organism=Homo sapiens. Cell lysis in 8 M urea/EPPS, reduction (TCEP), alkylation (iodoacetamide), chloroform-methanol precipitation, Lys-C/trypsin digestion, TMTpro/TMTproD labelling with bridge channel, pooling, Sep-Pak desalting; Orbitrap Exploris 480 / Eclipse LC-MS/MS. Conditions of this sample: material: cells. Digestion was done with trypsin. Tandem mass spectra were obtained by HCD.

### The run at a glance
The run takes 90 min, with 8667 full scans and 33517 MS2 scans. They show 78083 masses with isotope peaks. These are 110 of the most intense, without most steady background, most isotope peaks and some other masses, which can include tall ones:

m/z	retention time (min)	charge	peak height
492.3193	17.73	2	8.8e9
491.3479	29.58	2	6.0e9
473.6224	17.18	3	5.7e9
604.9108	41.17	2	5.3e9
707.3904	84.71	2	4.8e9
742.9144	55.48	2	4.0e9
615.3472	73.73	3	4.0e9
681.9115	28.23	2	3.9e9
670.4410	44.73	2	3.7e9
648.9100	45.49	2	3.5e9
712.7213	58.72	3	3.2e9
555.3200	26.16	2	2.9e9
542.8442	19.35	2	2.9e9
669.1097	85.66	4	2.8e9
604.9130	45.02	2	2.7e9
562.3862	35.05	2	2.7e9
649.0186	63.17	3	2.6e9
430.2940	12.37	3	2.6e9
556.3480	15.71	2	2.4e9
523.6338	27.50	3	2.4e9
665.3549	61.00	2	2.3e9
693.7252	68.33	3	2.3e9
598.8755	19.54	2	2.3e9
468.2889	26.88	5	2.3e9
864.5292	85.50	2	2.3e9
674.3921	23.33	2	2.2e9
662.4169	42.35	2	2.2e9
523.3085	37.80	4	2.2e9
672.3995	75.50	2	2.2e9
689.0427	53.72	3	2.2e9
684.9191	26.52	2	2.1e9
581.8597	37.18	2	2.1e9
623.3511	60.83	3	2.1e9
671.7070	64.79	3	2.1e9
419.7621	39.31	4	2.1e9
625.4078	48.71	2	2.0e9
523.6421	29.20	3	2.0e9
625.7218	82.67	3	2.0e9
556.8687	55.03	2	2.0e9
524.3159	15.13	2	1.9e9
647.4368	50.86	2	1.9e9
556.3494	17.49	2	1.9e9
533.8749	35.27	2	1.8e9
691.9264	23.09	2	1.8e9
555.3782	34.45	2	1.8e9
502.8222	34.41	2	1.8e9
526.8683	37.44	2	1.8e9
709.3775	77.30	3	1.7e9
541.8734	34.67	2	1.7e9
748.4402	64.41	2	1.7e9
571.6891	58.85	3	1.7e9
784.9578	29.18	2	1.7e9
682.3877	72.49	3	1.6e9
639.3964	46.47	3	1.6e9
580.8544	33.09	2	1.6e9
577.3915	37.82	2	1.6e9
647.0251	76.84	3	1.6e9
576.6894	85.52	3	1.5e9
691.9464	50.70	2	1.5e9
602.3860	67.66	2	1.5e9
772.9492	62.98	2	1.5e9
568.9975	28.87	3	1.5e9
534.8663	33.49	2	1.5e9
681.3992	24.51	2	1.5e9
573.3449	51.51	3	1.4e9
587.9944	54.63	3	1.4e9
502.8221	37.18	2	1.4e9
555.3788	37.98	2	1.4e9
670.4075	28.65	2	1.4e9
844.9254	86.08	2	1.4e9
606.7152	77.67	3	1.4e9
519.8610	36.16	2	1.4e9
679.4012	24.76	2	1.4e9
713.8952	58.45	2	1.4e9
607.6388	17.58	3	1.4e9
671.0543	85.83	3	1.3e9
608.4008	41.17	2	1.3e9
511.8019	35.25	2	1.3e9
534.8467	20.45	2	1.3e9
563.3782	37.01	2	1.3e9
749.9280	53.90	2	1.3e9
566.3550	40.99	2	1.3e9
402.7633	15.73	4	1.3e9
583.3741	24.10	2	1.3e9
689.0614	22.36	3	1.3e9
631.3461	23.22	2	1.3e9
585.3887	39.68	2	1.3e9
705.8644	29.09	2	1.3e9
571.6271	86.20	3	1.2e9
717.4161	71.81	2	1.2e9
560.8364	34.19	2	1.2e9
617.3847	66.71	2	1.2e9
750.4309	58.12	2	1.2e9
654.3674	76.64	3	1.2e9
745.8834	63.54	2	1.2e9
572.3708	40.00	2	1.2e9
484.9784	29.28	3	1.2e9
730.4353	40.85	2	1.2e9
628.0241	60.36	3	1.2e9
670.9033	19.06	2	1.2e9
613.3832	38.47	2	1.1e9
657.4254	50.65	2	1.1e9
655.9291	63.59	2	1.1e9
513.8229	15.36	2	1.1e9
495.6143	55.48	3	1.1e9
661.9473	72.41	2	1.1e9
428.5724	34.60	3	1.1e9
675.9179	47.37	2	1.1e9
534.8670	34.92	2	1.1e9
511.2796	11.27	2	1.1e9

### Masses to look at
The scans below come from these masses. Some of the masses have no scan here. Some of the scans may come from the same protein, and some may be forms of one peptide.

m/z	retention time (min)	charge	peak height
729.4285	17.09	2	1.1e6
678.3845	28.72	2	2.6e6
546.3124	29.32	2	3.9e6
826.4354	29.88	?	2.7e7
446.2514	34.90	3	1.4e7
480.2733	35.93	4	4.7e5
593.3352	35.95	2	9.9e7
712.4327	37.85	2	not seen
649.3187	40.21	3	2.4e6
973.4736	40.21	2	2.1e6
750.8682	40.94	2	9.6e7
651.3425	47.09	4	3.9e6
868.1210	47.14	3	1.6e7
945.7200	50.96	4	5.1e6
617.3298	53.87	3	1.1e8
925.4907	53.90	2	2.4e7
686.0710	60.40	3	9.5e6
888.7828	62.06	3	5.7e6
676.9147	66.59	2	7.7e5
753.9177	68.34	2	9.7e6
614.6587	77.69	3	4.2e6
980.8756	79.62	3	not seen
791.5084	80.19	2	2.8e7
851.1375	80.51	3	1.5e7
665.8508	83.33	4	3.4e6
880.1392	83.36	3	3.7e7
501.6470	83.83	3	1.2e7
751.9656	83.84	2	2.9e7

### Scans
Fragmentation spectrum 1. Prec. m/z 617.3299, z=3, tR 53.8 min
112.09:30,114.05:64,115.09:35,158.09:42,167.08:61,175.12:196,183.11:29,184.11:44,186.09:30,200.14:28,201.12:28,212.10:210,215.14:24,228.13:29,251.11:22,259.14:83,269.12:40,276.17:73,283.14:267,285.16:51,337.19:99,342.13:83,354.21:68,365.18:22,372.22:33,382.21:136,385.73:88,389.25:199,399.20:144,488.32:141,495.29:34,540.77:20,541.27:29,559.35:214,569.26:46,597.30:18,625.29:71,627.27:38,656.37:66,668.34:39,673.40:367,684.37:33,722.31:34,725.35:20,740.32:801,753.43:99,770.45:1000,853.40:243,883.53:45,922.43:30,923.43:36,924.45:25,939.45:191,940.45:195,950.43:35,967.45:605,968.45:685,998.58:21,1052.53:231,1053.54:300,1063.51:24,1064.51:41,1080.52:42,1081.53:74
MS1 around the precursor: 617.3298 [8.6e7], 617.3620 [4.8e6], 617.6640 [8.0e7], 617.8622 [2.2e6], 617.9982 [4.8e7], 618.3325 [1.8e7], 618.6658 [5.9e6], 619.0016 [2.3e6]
ID: [Acetyl]-AERPEDLNLPNAVITR (prob. 99%)
Source protein: DNA polymerase epsilon subunit 3 (POLE3, Q9NRF9)
Labelled peaks: {"immonium R-NH3": 112.09, "b1": 114.05, "y1-NH3": 158.09, "y1": 175.12, "int PN-CO": 184.11, "int NA": 186.09, "int LN-CO": 200.14, "int PN": 212.10, "int IT": 215.14, "int LN": 228.13, "y2-NH3": 259.14, "y2": 276.17, "int PNA": 283.14, "int NAV": 285.16, "int PED": 342.13, "y3-NH3": 372.22, "int PNAV": 382.21, "y7²⁺": 385.73, "y3": 389.25, "b3": 399.20, "y4": 488.32, "int PNAVI": 495.29, "b9²⁺": 540.77, "y5": 559.35, "int PEDLN": 569.26, "a5": 597.30, "b5": 625.29, "y6-NH3": 656.37, "y6": 673.40, "b6-H2O": 722.31, "b6": 740.32, "y7-NH3": 753.43, "y7": 770.45, "b7": 853.40, "y8": 883.53, "a8": 939.45, "a8 M+1": 940.45, "b8-NH3": 950.43, "b8": 967.45, "b8 M+1": 968.45, "a9": 1052.53, "a9 M+1": 1053.54, "b9-NH3": 1063.51, "b9": 1080.52}

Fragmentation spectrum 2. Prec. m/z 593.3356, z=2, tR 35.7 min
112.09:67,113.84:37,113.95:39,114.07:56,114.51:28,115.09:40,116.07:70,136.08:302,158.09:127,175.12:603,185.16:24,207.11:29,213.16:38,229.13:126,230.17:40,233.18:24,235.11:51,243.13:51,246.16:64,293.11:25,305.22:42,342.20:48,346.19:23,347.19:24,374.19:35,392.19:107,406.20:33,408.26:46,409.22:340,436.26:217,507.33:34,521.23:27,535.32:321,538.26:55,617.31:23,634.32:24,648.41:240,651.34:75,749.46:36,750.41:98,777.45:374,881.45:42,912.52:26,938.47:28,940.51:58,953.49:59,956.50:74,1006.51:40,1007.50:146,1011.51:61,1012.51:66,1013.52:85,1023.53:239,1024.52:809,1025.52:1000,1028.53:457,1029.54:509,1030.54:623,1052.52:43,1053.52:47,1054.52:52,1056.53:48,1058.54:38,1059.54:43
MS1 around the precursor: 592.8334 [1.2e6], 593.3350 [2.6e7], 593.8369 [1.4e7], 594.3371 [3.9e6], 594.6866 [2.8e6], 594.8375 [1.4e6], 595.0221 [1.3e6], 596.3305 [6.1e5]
ID: [TMTpro]-MVIEYAR (prob. 99%)
Source protein: Beta-hexosaminidase subunit beta (HEXB, P07686)
Labelled peaks: {"immonium R-NH3": 112.09, "immonium Y": 136.08, "y1-NH3": 158.09, "y1": 175.12, "y2-NH3": 229.13, "y2": 246.16, "whole tag": 305.22, "int VIE": 342.20, "y3-NH3": 392.19, "int IEY": 406.20, "a1": 408.26, "y3": 409.22, "b1": 436.26, "a2": 507.33, "y4-NH3": 521.23, "b2": 535.32, "y4": 538.26, "y5-NH3": 634.32, "b3": 648.41, "y5": 651.34, "a4": 749.46, "y6": 750.41, "b4": 777.45, "a5": 912.52, "b5": 940.51}

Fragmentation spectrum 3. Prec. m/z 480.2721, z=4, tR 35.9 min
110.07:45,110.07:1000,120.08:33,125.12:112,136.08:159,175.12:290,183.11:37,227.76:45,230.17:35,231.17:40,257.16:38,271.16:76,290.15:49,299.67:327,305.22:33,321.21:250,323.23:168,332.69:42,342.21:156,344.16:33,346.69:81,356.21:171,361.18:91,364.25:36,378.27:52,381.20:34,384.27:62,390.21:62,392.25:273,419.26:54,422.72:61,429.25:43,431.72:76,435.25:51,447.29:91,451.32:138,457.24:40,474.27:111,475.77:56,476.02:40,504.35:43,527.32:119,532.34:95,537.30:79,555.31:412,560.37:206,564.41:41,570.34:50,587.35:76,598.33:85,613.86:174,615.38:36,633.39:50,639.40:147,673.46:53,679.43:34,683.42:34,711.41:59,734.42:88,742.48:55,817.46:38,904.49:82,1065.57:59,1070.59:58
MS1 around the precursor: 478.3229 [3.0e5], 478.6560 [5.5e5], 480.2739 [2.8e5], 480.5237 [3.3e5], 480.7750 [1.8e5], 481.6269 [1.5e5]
ID: unassigned

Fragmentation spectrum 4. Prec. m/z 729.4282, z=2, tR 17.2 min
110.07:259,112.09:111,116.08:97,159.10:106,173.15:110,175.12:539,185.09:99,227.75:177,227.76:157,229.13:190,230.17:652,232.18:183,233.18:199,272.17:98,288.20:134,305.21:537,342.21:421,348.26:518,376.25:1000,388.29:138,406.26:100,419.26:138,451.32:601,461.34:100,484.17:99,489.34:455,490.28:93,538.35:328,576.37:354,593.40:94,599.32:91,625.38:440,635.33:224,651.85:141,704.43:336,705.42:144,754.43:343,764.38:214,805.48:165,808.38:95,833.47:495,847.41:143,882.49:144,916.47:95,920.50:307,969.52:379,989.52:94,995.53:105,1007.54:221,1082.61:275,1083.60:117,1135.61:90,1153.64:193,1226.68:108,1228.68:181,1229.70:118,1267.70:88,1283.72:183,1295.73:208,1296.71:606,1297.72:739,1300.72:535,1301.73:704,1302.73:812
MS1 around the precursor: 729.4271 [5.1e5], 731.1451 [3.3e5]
ID: [TMTpro]-ALSQESSK[TMTpro] (prob. 99%)
Source protein: TGF-beta-activated kinase 1 and MAP3K7-binding protein 3 (TAB3, Q8N5C8)
Labelled peaks: {"whole tag": 305.21, "a1": 348.26, "b1": 376.25, "y1": 451.32, "a2": 461.34, "b2": 489.34, "y2": 538.35, "b3": 576.37, "y3": 625.38, "b4": 704.43, "y4": 754.43, "a5": 805.48, "b5": 833.47, "y5": 882.49, "b6": 920.50, "y6": 969.52, "b7-H2O": 989.52, "b7": 1007.54, "y7": 1082.61}

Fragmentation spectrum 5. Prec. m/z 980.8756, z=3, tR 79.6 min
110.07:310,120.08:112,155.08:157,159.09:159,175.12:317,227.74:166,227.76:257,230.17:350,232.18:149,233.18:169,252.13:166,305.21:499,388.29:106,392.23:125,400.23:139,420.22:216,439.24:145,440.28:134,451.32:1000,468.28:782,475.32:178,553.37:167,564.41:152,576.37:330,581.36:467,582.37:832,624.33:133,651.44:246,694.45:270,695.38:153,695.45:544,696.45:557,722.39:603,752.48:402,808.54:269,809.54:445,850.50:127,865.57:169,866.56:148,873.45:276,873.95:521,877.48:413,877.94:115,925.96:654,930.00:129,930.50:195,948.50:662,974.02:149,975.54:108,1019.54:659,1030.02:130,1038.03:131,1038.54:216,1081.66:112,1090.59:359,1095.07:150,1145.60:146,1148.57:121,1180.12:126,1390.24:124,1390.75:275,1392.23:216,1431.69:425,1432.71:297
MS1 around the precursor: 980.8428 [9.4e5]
ID: [TMTpro]-SESGERPQITIN[Deamidated]EISEITSIK[TMTpro] (prob. 85%); else other (prob. 15%)
Source protein: Histone acetyltransferase KAT5 (KAT5, Q92993)
Labelled peaks: {"whole tag": 305.21, "y1": 451.32, "y2": 564.41, "y3": 651.44, "b10²⁺": 695.38, "y4": 752.48, "y5": 865.57, "b13²⁺": 873.95, "b14²⁺": 930.50, "b15²⁺": 974.02, "b16-NH3²⁺": 1030.02, "b16²⁺": 1038.54, "y7": 1081.66, "b17²⁺": 1095.07, "b18²⁺": 1145.60, "b19-H2O²⁺": 1180.12}

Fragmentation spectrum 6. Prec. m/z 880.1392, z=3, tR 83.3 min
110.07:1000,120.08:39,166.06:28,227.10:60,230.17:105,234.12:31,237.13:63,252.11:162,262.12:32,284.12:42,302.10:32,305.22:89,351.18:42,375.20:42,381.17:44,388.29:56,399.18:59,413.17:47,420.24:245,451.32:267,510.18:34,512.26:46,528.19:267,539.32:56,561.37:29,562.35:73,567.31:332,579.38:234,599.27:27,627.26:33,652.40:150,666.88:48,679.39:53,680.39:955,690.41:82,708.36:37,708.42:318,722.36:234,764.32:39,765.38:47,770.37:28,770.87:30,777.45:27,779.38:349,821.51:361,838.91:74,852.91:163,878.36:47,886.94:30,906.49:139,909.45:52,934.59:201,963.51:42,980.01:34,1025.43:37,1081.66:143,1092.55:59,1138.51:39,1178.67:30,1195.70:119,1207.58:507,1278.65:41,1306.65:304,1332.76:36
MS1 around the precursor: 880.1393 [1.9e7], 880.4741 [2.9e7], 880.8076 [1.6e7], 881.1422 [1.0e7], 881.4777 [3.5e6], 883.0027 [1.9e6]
ID: [TMTpro]-DFLPEGEDVHNFLLEQK[TMTpro] (prob. 99%)
Source protein: Eukaryotic translation initiation factor 4 gamma 3 (EIF4G3, O43432)
Labelled peaks: {"immonium H": 110.07, "immonium F": 120.08, "int PE": 227.10, "int NF-CO": 234.12, "int VH": 237.13, "int HN": 252.11, "int NF": 262.12, "int PEG": 284.12, "int GED": 302.10, "whole tag": 305.22, "int VHN": 351.18, "int NFL": 375.20, "int HNF": 399.18, "int PEGE": 413.17, "b1": 420.24, "y1": 451.32, "int HNFL": 512.26, "int PEGED": 528.19, "a2": 539.32, "y2-H2O": 561.37, "y2-NH3": 562.35, "b2": 567.31, "y2": 579.38, "int PEGEDV": 627.26, "a3": 652.40, "y8²⁺": 666.88, "b3": 680.39, "y3-H2O": 690.41, "y3": 708.42, "b10²⁺": 722.36, "b11-H2O²⁺": 770.37, "b11-NH3²⁺": 770.87, "b4": 777.45, "b11²⁺": 779.38, "y4": 821.51, "b12²⁺": 852.91, "b5": 906.49, "b13²⁺": 909.45, "y5": 934.59, "b6": 963.51, "y14²⁺": 980.01, "y6": 1081.66, "b7": 1092.55, "y7-NH3": 1178.67, "y7": 1195.70, "b8": 1207.58, "a9": 1278.65, "b9": 1306.65, "y8": 1332.76}

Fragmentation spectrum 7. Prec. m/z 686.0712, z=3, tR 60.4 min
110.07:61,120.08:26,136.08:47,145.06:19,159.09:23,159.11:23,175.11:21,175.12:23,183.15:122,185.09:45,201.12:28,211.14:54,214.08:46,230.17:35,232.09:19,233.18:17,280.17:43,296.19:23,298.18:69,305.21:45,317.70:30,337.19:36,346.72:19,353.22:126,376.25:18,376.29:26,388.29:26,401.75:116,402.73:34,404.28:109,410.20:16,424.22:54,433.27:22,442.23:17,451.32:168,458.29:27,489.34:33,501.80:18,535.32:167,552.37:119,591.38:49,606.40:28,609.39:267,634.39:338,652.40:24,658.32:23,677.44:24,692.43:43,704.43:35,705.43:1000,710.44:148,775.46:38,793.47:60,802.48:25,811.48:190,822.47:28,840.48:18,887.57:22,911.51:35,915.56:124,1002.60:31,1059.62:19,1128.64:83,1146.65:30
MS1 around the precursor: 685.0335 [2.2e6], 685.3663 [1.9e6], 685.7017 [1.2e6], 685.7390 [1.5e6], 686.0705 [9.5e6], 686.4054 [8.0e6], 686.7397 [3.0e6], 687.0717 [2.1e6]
ID: [TMTpro]-VMVAPISGSVTTGTK[TMTpro] (prob. 99%)
Source protein: Nucleosome-remodeling factor subunit BPTF (BPTF, Q12830)
Labelled peaks: {"int SG": 145.06, "int PI-CO": 183.15, "int IS": 201.12, "int PI": 211.14, "int SGS-H2O": 214.08, "int SGS": 232.09, "int PIS-H2O": 280.17, "y3-H2O²⁺": 296.19, "int PIS": 298.18, "whole tag": 305.21, "y4-H2O²⁺": 346.72, "a1": 376.29, "b1": 404.28, "int PISGS": 442.23, "y1": 451.32, "b2": 535.32, "y2": 552.37, "y3-H2O": 591.38, "a3": 606.40, "y3": 609.39, "b3": 634.39, "a4": 677.44, "y4-H2O": 692.43, "b4": 705.43, "y4": 710.44, "y5-H2O": 793.47, "b5": 802.48, "y5": 811.48, "a6": 887.57, "b6": 915.56, "b7": 1002.60, "b8": 1059.62, "b9-H2O": 1128.64, "b9": 1146.65}

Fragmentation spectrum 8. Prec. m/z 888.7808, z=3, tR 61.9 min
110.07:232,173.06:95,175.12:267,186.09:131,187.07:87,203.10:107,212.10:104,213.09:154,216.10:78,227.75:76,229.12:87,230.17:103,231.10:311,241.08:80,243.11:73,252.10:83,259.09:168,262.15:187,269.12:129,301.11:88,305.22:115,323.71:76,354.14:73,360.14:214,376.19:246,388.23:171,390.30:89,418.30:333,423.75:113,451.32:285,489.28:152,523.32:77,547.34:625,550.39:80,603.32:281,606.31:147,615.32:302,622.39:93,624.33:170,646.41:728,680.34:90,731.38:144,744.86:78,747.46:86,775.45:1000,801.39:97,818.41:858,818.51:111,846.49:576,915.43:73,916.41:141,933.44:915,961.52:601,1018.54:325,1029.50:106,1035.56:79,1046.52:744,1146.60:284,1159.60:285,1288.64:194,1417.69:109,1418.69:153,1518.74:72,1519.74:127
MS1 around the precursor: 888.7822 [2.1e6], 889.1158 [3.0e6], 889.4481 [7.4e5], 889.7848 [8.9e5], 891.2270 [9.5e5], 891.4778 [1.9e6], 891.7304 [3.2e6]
ID: [TMTpro]-IEVEADGQTEEILDSQNLNSR (prob. 99%)
Source protein: Eukaryotic translation initiation factor 4 gamma 3 (EIF4G3, O43432)
Labelled peaks: {"int DG": 173.06, "y1": 175.12, "int GQ": 186.09, "int AD": 187.07, "int TE-CO": 203.10, "int TE-H2O": 213.09, "int SQ": 216.10, "int EV": 229.12, "int TE": 231.10, "int EE-H2O": 241.08, "int QN": 243.11, "int EE": 259.09, "y2": 262.15, "int DGQ": 301.11, "whole tag": 305.22, "int TEE": 360.14, "y3": 376.19, "a1": 390.30, "b1": 418.30, "y4": 489.28, "b2": 547.34, "y5": 603.32, "b3": 646.41, "y6": 731.38, "a4": 747.46, "b4": 775.45, "y7-NH3": 801.39, "y7": 818.41, "b5": 846.49, "y8-H2O": 915.43, "y8-NH3": 916.41, "y8": 933.44, "b6": 961.52, "b7": 1018.54, "y9-NH3": 1029.50, "y9": 1046.52, "b8": 1146.60, "y10": 1159.60, "y11": 1288.64, "y12": 1417.69, "y12 M+1": 1418.69, "y13": 1518.74, "y13 M+1": 1519.74}

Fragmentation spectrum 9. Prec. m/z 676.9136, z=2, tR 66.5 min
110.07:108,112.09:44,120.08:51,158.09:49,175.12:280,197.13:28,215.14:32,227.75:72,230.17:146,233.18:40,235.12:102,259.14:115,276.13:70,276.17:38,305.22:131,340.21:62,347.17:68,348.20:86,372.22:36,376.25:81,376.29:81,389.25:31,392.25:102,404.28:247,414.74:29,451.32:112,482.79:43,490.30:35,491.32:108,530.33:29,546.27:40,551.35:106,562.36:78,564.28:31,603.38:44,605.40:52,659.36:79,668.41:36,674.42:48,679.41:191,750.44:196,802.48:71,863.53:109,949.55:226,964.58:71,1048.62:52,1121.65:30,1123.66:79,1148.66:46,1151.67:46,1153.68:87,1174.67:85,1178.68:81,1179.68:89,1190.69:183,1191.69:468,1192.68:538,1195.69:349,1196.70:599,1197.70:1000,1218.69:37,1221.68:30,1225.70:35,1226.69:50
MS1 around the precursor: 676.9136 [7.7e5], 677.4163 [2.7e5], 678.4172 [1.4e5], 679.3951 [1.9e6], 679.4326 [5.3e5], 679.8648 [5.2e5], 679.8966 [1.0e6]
ID: [TMTpro]-VFQAITLTR (prob. 99%)
Source protein: Uroporphyrinogen decarboxylase (UROD, P06132)
Labelled peaks: {"immonium R-NH3": 112.09, "immonium F": 120.08, "y1-NH3": 158.09, "y1": 175.12, "y2-NH3": 259.14, "y2": 276.17, "whole tag": 305.22, "int FQA": 347.17, "y3-NH3": 372.22, "a1": 376.29, "y3": 389.25, "b1": 404.28, "y4": 490.30, "b2": 551.35, "y5": 603.38, "y6": 674.42, "b3": 679.41, "b4": 750.44, "y7": 802.48, "b5": 863.53, "y8": 949.55, "b6": 964.58}

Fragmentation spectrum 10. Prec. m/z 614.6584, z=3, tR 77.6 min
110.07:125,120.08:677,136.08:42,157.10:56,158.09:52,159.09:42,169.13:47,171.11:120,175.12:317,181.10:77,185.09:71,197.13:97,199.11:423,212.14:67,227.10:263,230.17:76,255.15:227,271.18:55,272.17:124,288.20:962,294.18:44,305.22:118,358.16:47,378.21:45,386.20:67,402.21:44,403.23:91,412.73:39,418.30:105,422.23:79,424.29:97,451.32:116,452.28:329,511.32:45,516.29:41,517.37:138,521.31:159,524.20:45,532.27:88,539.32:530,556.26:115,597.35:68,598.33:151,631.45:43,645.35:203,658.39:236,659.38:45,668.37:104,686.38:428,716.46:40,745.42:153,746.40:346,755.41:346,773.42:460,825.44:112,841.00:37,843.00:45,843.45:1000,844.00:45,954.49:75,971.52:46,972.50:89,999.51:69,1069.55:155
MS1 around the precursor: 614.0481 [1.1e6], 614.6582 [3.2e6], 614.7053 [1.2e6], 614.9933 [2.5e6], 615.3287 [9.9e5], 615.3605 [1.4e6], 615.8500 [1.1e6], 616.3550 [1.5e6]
ID: [TMTpro]-FSFSPEPTLEDIR (prob. 99%)
Source protein: dCTP pyrophosphatase 1 (DCTPP1, Q9H773)
Labelled peaks: {"immonium F": 120.08, "int SP-CO": 157.10, "y1-NH3": 158.09, "int PT-CO": 171.11, "y1": 175.12, "int PT-H2O": 181.10, "int SP": 185.09, "int PT": 199.11, "int PE": 227.10, "y2-NH3": 271.18, "y2": 288.20, "whole tag": 305.22, "int LED": 358.16, "y3-NH3": 386.20, "y3": 403.23, "y7²⁺": 422.23, "a1": 424.29, "b1": 452.28, "a2": 511.32, "b2-H2O": 521.31, "y4": 532.27, "b2": 539.32, "int PTLED": 556.26, "y5": 645.35, "a3": 658.39, "b3-H2O": 668.37, "b3": 686.38, "a4": 745.42, "y6": 746.40, "b4-H2O": 755.41, "b4": 773.42, "y7": 843.45, "y8-H2O": 954.49, "a6": 971.52, "y8": 972.50, "b6": 999.51, "y9": 1069.55}

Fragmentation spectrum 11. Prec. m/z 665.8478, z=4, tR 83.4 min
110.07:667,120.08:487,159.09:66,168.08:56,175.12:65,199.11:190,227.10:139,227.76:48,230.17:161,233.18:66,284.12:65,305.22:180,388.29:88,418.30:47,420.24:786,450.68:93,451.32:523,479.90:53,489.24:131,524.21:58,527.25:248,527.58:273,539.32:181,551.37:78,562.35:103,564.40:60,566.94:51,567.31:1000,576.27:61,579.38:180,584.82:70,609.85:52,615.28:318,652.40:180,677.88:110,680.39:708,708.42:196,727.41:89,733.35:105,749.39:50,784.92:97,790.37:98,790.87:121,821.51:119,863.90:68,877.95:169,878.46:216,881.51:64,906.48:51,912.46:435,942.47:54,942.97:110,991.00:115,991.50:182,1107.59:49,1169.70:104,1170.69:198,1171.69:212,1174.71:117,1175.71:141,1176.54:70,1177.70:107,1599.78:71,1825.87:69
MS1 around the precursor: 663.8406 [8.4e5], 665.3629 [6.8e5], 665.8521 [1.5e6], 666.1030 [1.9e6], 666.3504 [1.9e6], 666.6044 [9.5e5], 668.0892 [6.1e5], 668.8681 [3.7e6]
ID: no confident match

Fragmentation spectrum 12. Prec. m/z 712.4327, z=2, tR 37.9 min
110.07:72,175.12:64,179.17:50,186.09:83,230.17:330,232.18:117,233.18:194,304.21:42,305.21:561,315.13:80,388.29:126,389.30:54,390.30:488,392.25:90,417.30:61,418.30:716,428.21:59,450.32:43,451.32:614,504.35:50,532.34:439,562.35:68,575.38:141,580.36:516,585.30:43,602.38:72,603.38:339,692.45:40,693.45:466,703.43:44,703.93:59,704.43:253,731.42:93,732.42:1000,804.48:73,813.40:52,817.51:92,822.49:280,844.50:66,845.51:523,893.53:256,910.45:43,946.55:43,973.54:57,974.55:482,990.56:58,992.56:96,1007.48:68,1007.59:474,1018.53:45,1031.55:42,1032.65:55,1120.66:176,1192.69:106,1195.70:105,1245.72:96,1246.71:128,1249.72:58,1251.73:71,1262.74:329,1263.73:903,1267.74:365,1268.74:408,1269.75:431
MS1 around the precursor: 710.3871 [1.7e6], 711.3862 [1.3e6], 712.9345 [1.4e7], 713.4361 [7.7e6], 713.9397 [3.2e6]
ID: [TMTpro]-TVPEIEK[TMTpro] (prob. 45%); else [TMTpro]-SPILEEK[TMTpro] (prob. 10%); else other (prob. 45%)
Different peptides fit this precursor.
Labelled peaks (best match): {"whole tag": 305.21, "y1": 451.32, "y2-H2O": 562.35, "y2": 580.36, "b3": 602.38, "y3": 693.45, "p-H2O²⁺": 703.43, "p-NH3²⁺": 703.93, "b4": 731.42, "y4-H2O": 804.48, "y4": 822.49, "b5": 844.50, "b6": 973.54}

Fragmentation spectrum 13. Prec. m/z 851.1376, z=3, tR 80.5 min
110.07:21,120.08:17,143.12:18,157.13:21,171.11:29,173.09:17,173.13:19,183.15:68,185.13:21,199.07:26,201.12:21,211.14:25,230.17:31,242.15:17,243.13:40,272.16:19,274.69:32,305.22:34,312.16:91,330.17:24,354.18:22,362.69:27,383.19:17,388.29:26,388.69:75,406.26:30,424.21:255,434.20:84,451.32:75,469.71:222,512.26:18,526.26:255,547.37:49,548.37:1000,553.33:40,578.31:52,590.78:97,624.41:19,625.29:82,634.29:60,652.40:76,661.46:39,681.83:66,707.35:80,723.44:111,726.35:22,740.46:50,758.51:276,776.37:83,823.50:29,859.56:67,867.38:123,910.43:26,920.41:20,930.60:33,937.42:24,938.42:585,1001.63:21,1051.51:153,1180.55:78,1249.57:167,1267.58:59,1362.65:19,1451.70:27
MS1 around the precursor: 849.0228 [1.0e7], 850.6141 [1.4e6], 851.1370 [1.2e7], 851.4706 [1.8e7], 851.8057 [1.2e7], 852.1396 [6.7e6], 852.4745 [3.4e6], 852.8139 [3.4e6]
ID: [TMTpro]-GTDEC[Carbamidomethyl]AIESIAVAATPIPK[TMTpro] (prob. 99%)
Source protein: Dipeptidyl peptidase 1 (CTSC, P53634)
Labelled peaks: {"int AV-CO": 143.12, "int AI-CO": 157.13, "int AV": 171.11, "int AT": 173.09, "int SI-CO": 173.13, "int PI-CO": 183.15, "int AI": 185.13, "int SI": 201.12, "int PI": 211.14, "int AVA": 242.15, "int IE": 243.13, "int SIA": 272.16, "y2²⁺": 274.69, "whole tag": 305.22, "int IES-H2O": 312.16, "int IES": 330.17, "y1": 451.32, "y2": 548.37, "b3": 578.31, "y3": 661.46, "b4": 707.35, "y4": 758.51, "y5": 859.56, "b5": 867.38, "a6": 910.43, "b6-H2O": 920.41, "y6": 930.60, "b6": 938.42, "y7": 1001.63, "b7": 1051.51, "b8": 1180.55, "b9-H2O": 1249.57, "b9": 1267.58, "b10-H2O": 1362.65, "b11": 1451.70}

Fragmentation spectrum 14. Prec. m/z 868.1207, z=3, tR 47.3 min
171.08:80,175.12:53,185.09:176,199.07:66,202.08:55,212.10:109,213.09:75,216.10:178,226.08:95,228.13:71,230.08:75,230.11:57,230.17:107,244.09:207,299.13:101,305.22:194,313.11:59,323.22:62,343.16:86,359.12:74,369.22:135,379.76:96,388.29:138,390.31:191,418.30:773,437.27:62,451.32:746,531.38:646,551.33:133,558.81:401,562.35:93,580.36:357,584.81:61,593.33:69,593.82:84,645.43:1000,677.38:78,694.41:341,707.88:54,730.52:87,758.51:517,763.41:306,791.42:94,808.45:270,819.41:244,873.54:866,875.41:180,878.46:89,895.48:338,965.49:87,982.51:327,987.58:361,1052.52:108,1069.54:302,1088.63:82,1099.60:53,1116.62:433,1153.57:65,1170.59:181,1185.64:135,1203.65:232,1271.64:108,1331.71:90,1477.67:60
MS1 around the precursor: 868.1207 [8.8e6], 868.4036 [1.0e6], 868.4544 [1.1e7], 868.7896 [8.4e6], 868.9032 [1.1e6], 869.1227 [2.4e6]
ID: [TMTpro]-IINLDNESQTTSSSNNEK[TMTpro] (prob. 99%)
Source protein: WD repeat-containing protein 48 (WDR48, Q8TAF3)
Labelled peaks: {"int SN": 202.08, "int QT-H2O": 212.10, "int SQ": 216.10, "int NE-H2O": 226.08, "int IN": 228.13, "int DN": 230.08, "int QT": 230.11, "int NE": 244.09, "whole tag": 305.22, "int NLD": 343.16, "int DNE": 359.12, "a1": 390.31, "b1": 418.30, "y1": 451.32, "b2": 531.38, "y2-H2O": 562.35, "y2": 580.36, "b3": 645.43, "y3-NH3": 677.38, "y3": 694.41, "a4": 730.52, "b4": 758.51, "y4-NH3": 791.42, "y4": 808.45, "b5": 873.54, "y5-NH3": 878.46, "y5": 895.48, "y6-NH3": 965.49, "y6": 982.51, "b6": 987.58, "y7-NH3": 1052.52, "y7": 1069.54, "a7": 1088.63, "b7-NH3": 1099.60, "b7": 1116.62, "y8-NH3": 1153.57, "y8": 1170.59, "b8-H2O": 1185.64, "b8": 1203.65, "y9": 1271.64, "b9": 1331.71}

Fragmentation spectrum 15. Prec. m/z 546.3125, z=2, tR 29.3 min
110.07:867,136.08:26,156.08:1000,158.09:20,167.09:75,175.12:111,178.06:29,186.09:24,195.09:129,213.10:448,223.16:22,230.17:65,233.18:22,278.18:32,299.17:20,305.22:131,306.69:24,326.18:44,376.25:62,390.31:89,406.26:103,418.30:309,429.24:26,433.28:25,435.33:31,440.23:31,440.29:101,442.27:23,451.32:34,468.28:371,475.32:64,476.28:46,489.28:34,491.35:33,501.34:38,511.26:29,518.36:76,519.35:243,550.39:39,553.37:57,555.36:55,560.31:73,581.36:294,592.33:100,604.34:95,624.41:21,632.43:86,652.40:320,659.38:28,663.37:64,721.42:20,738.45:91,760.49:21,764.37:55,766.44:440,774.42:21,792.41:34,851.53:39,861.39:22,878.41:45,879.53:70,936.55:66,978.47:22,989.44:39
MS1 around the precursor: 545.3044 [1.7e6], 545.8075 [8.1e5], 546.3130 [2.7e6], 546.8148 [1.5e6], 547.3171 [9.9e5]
ID: [TMTpro]-YIANLGH (prob. 99%)
Source protein: Uroporphyrinogen decarboxylase (UROD, P06132)
Labelled peaks: {"immonium H": 110.07, "immonium Y": 136.08, "y1": 156.08, "int AN-CO": 158.09, "int AN": 186.09, "y2-H2O": 195.09, "y2": 213.10, "int IAN": 299.17, "whole tag": 305.22, "y3": 326.18, "y4": 440.23, "a1": 440.29, "b1": 468.28, "y5": 511.26, "a2": 553.37, "b2": 581.36, "a3": 624.41, "b3": 652.40, "a4": 738.45, "b4": 766.44, "a5": 851.53, "b5": 879.53, "b6": 936.55}

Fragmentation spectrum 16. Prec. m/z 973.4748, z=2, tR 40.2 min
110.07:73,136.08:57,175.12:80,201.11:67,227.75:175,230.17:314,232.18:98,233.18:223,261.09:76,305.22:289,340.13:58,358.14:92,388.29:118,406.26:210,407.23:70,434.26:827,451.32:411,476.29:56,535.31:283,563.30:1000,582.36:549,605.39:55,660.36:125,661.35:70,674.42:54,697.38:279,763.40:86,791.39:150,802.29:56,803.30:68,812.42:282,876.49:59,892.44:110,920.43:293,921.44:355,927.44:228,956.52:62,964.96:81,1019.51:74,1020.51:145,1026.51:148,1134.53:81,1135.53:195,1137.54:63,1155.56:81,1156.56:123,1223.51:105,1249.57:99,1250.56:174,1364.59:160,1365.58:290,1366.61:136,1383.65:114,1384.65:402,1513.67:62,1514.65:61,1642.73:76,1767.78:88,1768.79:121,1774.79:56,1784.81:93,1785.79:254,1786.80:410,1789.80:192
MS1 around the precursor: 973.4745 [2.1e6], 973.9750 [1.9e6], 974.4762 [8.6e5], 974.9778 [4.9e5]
ID: [TMTpro]-EEPMEVDDDMK[TMTpro] (prob. 99%)
Source protein: Nucleosome-remodeling factor subunit BPTF (BPTF, Q12830)
Labelled peaks: {"int ME": 261.09, "whole tag": 305.22, "int EPM-H2O": 340.13, "int EPM": 358.14, "a1": 406.26, "b1": 434.26, "y1": 451.32, "a2": 535.31, "b2": 563.30, "y2": 582.36, "b3": 660.36, "y3": 697.38, "a4": 763.40, "b4": 791.39, "y4": 812.42, "a5": 892.44, "b5": 920.43, "y5": 927.44, "p-NH3²⁺": 964.96, "b6": 1019.51, "y6": 1026.51, "b7": 1134.53, "y7-H2O": 1137.54, "y7": 1155.56, "b8": 1249.57, "b9": 1364.59, "y9-NH3": 1366.61, "y9": 1383.65}

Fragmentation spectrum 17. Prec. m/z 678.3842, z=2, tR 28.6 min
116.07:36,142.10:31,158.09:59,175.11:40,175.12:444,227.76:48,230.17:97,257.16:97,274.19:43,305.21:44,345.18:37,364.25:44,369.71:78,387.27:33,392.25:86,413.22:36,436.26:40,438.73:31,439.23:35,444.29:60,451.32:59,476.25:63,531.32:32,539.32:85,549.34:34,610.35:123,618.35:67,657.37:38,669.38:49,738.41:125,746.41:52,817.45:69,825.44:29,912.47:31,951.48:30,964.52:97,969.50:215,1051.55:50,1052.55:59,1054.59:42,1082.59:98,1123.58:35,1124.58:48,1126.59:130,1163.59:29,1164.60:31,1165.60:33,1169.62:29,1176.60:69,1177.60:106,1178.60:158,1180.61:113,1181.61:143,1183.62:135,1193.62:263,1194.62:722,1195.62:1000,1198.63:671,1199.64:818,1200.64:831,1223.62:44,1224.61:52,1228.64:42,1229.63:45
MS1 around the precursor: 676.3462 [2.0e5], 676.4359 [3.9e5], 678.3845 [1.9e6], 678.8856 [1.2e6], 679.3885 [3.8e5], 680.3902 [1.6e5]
ID: [TMTpro]-SFAQSSGLVR (prob. 99%)
Source protein: Zinc finger protein with KRAB and SCAN domains 8 (ZKSCAN8, Q15776)
Labelled peaks: {"y1-NH3": 158.09, "y1": 175.12, "y2-NH3": 257.16, "y2": 274.19, "whole tag": 305.21, "int SSGL": 345.18, "a1": 364.25, "y3": 387.27, "b1": 392.25, "y4": 444.29, "y5": 531.32, "b2": 539.32, "b3": 610.35, "y6": 618.35, "p-H2O²⁺": 669.38, "b4": 738.41, "y7": 746.41, "y8": 817.45, "b5": 825.44, "b6": 912.47, "b7-H2O": 951.48, "y9": 964.52, "b7": 969.50, "a8": 1054.59, "b8": 1082.59, "b9-NH3": 1164.60, "b9-NH3 M+1": 1165.60}

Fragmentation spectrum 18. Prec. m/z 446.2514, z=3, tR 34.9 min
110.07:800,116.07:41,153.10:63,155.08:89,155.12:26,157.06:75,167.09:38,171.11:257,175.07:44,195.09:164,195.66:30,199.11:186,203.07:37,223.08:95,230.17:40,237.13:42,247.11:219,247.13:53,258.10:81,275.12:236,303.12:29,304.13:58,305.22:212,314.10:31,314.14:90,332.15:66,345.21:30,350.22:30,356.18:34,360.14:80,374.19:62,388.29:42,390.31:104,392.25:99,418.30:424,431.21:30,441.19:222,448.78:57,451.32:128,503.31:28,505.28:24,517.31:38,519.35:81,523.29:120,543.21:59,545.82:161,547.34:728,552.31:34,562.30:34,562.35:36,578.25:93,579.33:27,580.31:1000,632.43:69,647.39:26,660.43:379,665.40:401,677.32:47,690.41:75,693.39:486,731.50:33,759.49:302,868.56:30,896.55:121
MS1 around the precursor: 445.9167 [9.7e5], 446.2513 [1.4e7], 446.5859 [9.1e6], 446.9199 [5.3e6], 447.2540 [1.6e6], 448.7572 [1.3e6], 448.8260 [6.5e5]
ID: [TMTpro]-LELVHHGPM (prob. 99%)
Source protein: Dipeptidyl peptidase 1 (CTSC, P53634)
Labelled peaks: {"immonium H": 110.07, "int GP": 155.08, "int HG-CO": 167.09, "int HG": 195.09, "int VH": 237.13, "y2": 247.11, "int HH-CO": 247.13, "int HH": 275.12, "y3": 304.13, "whole tag": 305.22, "int HHG": 332.15, "int LVH": 350.22, "int VHH": 374.19, "a1": 390.31, "b1": 418.30, "int VHHG": 431.21, "y4": 441.19, "b5²⁺": 448.78, "b6²⁺": 517.31, "a2": 519.35, "b7²⁺": 545.82, "b2": 547.34, "y5": 578.25, "a3": 632.43, "b3": 660.43, "y6": 677.32, "a4": 731.50, "b4": 759.49, "a5": 868.56, "b5": 896.55}

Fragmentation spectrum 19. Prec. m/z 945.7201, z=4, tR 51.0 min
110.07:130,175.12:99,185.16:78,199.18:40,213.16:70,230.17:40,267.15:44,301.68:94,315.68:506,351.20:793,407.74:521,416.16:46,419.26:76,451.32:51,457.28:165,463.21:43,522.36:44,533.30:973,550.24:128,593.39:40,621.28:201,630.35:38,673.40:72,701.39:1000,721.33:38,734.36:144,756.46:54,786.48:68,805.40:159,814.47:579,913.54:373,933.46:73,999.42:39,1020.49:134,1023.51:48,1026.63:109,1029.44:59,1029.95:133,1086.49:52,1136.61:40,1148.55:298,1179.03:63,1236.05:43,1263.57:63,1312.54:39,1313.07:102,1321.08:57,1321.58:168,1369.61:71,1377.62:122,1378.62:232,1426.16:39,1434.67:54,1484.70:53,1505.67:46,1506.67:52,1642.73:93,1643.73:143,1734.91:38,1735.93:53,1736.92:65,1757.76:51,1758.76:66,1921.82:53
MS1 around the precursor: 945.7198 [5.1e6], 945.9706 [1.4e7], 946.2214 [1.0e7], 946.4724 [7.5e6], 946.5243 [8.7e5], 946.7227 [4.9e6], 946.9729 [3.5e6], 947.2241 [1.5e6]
ID: [TMTpro]-NNPAIVIIGNNGQIHYDHQNDGASQALASC[Carbamidomethyl]QR (prob. 99%)
Source protein: Protein ERGIC-53 (LMAN1, P49257)
Labelled peaks: {"immonium H": 110.07, "y1": 175.12, "int IV-CO": 185.16, "int IV": 213.16, "int HYD": 416.16, "b1": 419.26, "y3": 463.21, "b2": 533.30, "y4": 550.24, "y5": 621.28, "b3": 630.35, "a4": 673.40, "b4": 701.39, "y6": 734.36, "a5": 786.48, "y7": 805.40, "b5": 814.47, "b6": 913.54, "y8": 933.46, "y9": 1020.49, "b7": 1026.63, "y18²⁺": 1029.44, "y18²⁺ M+1": 1029.95, "y11": 1148.55, "y12": 1263.57, "y24²⁺": 1321.08, "y24²⁺ M+1": 1321.58, "y13": 1377.62, "y14": 1505.67, "y14 M+1": 1506.67, "y15": 1642.73, "y15 M+1": 1643.73, "y16": 1757.76, "y16 M+1": 1758.76}

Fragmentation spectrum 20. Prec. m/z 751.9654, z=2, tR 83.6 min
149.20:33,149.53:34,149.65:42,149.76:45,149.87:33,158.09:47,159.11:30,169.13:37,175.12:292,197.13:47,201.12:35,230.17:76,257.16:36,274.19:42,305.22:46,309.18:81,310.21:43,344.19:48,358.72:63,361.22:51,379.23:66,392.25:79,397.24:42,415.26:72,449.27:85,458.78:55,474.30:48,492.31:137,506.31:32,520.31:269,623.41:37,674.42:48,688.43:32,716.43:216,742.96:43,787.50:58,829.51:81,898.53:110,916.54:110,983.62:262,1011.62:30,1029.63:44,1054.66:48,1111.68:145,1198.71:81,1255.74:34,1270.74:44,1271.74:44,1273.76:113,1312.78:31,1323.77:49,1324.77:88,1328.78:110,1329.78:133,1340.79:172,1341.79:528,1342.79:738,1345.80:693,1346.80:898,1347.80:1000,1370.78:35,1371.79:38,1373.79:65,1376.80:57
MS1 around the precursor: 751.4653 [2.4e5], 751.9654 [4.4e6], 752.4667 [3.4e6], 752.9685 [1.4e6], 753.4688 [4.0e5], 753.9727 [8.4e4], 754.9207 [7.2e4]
ID: [TMTpro]-SGAPVLSLLSVR (prob. 99%)
Source protein: Proteasomal ATPase-associated factor 1 (PAAF1, Q9BRP4)
Labelled peaks: {"y1-NH3": 158.09, "y1": 175.12, "y2-NH3": 257.16, "y2": 274.19, "whole tag": 305.22, "int PVL": 310.21, "y3-NH3": 344.19, "y3": 361.22, "b1": 392.25, "int PVLS": 397.24, "b2": 449.27, "y4": 474.30, "y9²⁺": 492.31, "b3": 520.31, "int PVLSLL": 623.41, "y6": 674.42, "a5": 688.43, "b5": 716.43, "p-H2O²⁺": 742.96, "y7": 787.50, "b6": 829.51, "b7-H2O": 898.53, "b7": 916.54, "y9": 983.62, "b8-H2O": 1011.62, "b8": 1029.63, "y10": 1054.66, "y11": 1111.68}

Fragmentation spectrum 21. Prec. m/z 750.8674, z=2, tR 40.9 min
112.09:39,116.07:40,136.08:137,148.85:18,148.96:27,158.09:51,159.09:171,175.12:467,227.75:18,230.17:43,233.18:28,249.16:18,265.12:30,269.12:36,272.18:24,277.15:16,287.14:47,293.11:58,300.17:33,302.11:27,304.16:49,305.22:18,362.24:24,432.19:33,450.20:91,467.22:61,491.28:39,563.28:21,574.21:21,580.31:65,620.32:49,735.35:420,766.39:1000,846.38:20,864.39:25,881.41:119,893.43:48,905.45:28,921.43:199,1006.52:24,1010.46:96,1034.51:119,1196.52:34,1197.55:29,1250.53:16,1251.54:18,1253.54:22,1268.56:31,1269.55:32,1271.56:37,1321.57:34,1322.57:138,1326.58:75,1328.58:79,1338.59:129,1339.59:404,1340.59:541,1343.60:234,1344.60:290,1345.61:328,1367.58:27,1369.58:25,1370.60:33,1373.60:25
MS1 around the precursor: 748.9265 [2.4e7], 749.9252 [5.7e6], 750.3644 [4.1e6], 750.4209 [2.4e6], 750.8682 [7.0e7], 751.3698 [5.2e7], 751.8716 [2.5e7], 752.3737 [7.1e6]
ID: [TMTpro]-GEEDWLYER (prob. 99%)
Source protein: Pyridoxine-5'-phosphate oxidase (PNPO, Q9NVS9)
Labelled peaks: {"immonium R-NH3": 112.09, "immonium Y": 136.08, "y1-NH3": 158.09, "immonium W": 159.09, "y1": 175.12, "int LY-CO": 249.16, "int YE-CO": 265.12, "int WL-CO": 272.18, "int LY": 277.15, "y2-NH3": 287.14, "int YE": 293.11, "int WL": 300.17, "int DW": 302.11, "y2": 304.16, "whole tag": 305.22, "b1": 362.24, "y3-NH3": 450.20, "y3": 467.22, "b2": 491.28, "y4-NH3": 563.28, "y4": 580.31, "b3": 620.32, "b4": 735.35, "y5": 766.39, "y6-NH3": 864.39, "y6": 881.41, "a5": 893.43, "b5": 921.43, "a6": 1006.52, "y7": 1010.46, "b6": 1034.51}

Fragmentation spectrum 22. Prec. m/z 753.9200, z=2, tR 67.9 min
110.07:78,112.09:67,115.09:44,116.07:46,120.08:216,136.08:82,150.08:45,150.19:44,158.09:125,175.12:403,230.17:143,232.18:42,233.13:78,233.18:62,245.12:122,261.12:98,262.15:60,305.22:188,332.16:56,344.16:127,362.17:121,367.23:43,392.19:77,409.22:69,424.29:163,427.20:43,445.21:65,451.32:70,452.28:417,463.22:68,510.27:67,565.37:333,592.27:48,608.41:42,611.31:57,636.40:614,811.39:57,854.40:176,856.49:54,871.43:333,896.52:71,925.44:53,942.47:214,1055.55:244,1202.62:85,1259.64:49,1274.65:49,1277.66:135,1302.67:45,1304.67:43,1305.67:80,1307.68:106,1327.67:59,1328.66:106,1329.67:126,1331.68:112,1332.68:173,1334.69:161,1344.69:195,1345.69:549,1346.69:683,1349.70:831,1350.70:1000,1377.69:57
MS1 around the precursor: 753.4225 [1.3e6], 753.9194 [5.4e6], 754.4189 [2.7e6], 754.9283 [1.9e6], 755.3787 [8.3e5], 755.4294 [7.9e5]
ID: [TMTpro]-FLAPYTTFSR (prob. 99%)
Source protein: Proteasomal ATPase-associated factor 1 (PAAF1, Q9BRP4)
Labelled peaks: {"immonium R-NH3": 112.09, "immonium F": 120.08, "immonium Y": 136.08, "y1-NH3": 158.09, "y1": 175.12, "y2-NH3": 245.12, "y2": 262.15, "whole tag": 305.22, "int APY": 332.16, "int PYT-H2O": 344.16, "int PYT": 362.17, "y3-NH3": 392.19, "y3": 409.22, "a1": 424.29, "b1": 452.28, "y8-NH3²⁺": 463.22, "y4": 510.27, "b2": 565.37, "a3": 608.41, "y5": 611.31, "b3": 636.40, "y7-NH3": 854.40, "y7": 871.43, "b5": 896.52, "y8-NH3": 925.44, "y8": 942.47, "y9": 1055.55}

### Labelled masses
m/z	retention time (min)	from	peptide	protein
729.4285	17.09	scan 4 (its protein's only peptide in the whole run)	[TMTpro]-ALSQESSK[TMTpro]	TAB3 (rests on one peptide)
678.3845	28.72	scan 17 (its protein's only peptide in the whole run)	[TMTpro]-SFAQSSGLVR	ZKSCAN8 (rests on one peptide)
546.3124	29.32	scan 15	[TMTpro]-YIANLGH	UROD
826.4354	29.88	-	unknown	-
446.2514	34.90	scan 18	[TMTpro]-LELVHHGPM	CTSC
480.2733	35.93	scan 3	unknown	-
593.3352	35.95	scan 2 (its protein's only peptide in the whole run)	[TMTpro]-MVIEYAR	HEXB (rests on one peptide)
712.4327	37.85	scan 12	[TMTpro]-TVPEIEK[TMTpro] (only a guess)	-
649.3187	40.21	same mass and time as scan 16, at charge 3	[TMTpro]-EEPMEVDDDMK[TMTpro]	BPTF
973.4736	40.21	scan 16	[TMTpro]-EEPMEVDDDMK[TMTpro]	BPTF
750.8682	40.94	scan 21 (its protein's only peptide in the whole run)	[TMTpro]-GEEDWLYER	PNPO (rests on one peptide)
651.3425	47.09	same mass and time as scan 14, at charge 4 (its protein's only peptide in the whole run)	[TMTpro]-IINLDNESQTTSSSNNEK[TMTpro]	WDR48 (rests on one peptide)
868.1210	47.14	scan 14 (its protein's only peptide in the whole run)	[TMTpro]-IINLDNESQTTSSSNNEK[TMTpro]	WDR48 (rests on one peptide)
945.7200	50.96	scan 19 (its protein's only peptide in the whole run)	[TMTpro]-NNPAIVIIGNNGQIHYDHQNDGASQALASC[Carbamidomethyl]QR	LMAN1 (rests on one peptide)
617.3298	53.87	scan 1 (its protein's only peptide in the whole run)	[Acetyl]-AERPEDLNLPNAVITR	POLE3 (rests on one peptide)
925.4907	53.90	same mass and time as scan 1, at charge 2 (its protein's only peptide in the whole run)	[Acetyl]-AERPEDLNLPNAVITR	POLE3 (rests on one peptide)
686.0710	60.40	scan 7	[TMTpro]-VMVAPISGSVTTGTK[TMTpro]	BPTF
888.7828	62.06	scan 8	[TMTpro]-IEVEADGQTEEILDSQNLNSR	EIF4G3
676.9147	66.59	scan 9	[TMTpro]-VFQAITLTR	UROD
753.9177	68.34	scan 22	[TMTpro]-FLAPYTTFSR	PAAF1
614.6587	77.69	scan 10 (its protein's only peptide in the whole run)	[TMTpro]-FSFSPEPTLEDIR	DCTPP1 (rests on one peptide)
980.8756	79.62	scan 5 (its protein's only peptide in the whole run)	[TMTpro]-SESGERPQITIN[Deamidated]EISEITSIK[TMTpro]	KAT5 (rests on one peptide)
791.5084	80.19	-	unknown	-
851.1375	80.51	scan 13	[TMTpro]-GTDEC[Carbamidomethyl]AIESIAVAATPIPK[TMTpro]	CTSC
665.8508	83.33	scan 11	unknown	-
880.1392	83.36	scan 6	[TMTpro]-DFLPEGEDVHNFLLEQK[TMTpro]	EIF4G3
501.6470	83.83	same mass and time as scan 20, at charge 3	[TMTpro]-SGAPVLSLLSVR	PAAF1
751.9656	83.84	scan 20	[TMTpro]-SGAPVLSLLSVR	PAAF1

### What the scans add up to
- Scans 6 and 8: 2 peptides of Eukaryotic translation initiation factor 4 gamma 3 (EIF4G3, O43432). These scans cover residues 473-493 and 1385-1401 of its 1585 residues.
- Scans 7 and 16: 2 peptides of Nucleosome-remodeling factor subunit BPTF (BPTF, Q12830). These scans cover residues 1139-1149 and 2075-2089 of its 3046 residues.
- Scans 9 and 15: 2 peptides of Uroporphyrinogen decarboxylase (UROD, P06132). These scans cover residues 134-142 and 333-339 of its 367 residues.
- Scans 13 and 18: 2 peptides of Dipeptidyl peptidase 1 (CTSC, P53634). These scans cover residues 362-370 and 444-462 of its 463 residues.
- Scans 20 and 22: 2 peptides of Proteasomal ATPase-associated factor 1 (PAAF1, Q9BRP4). These scans cover residues 80-89 and 321-332 of its 392 residues.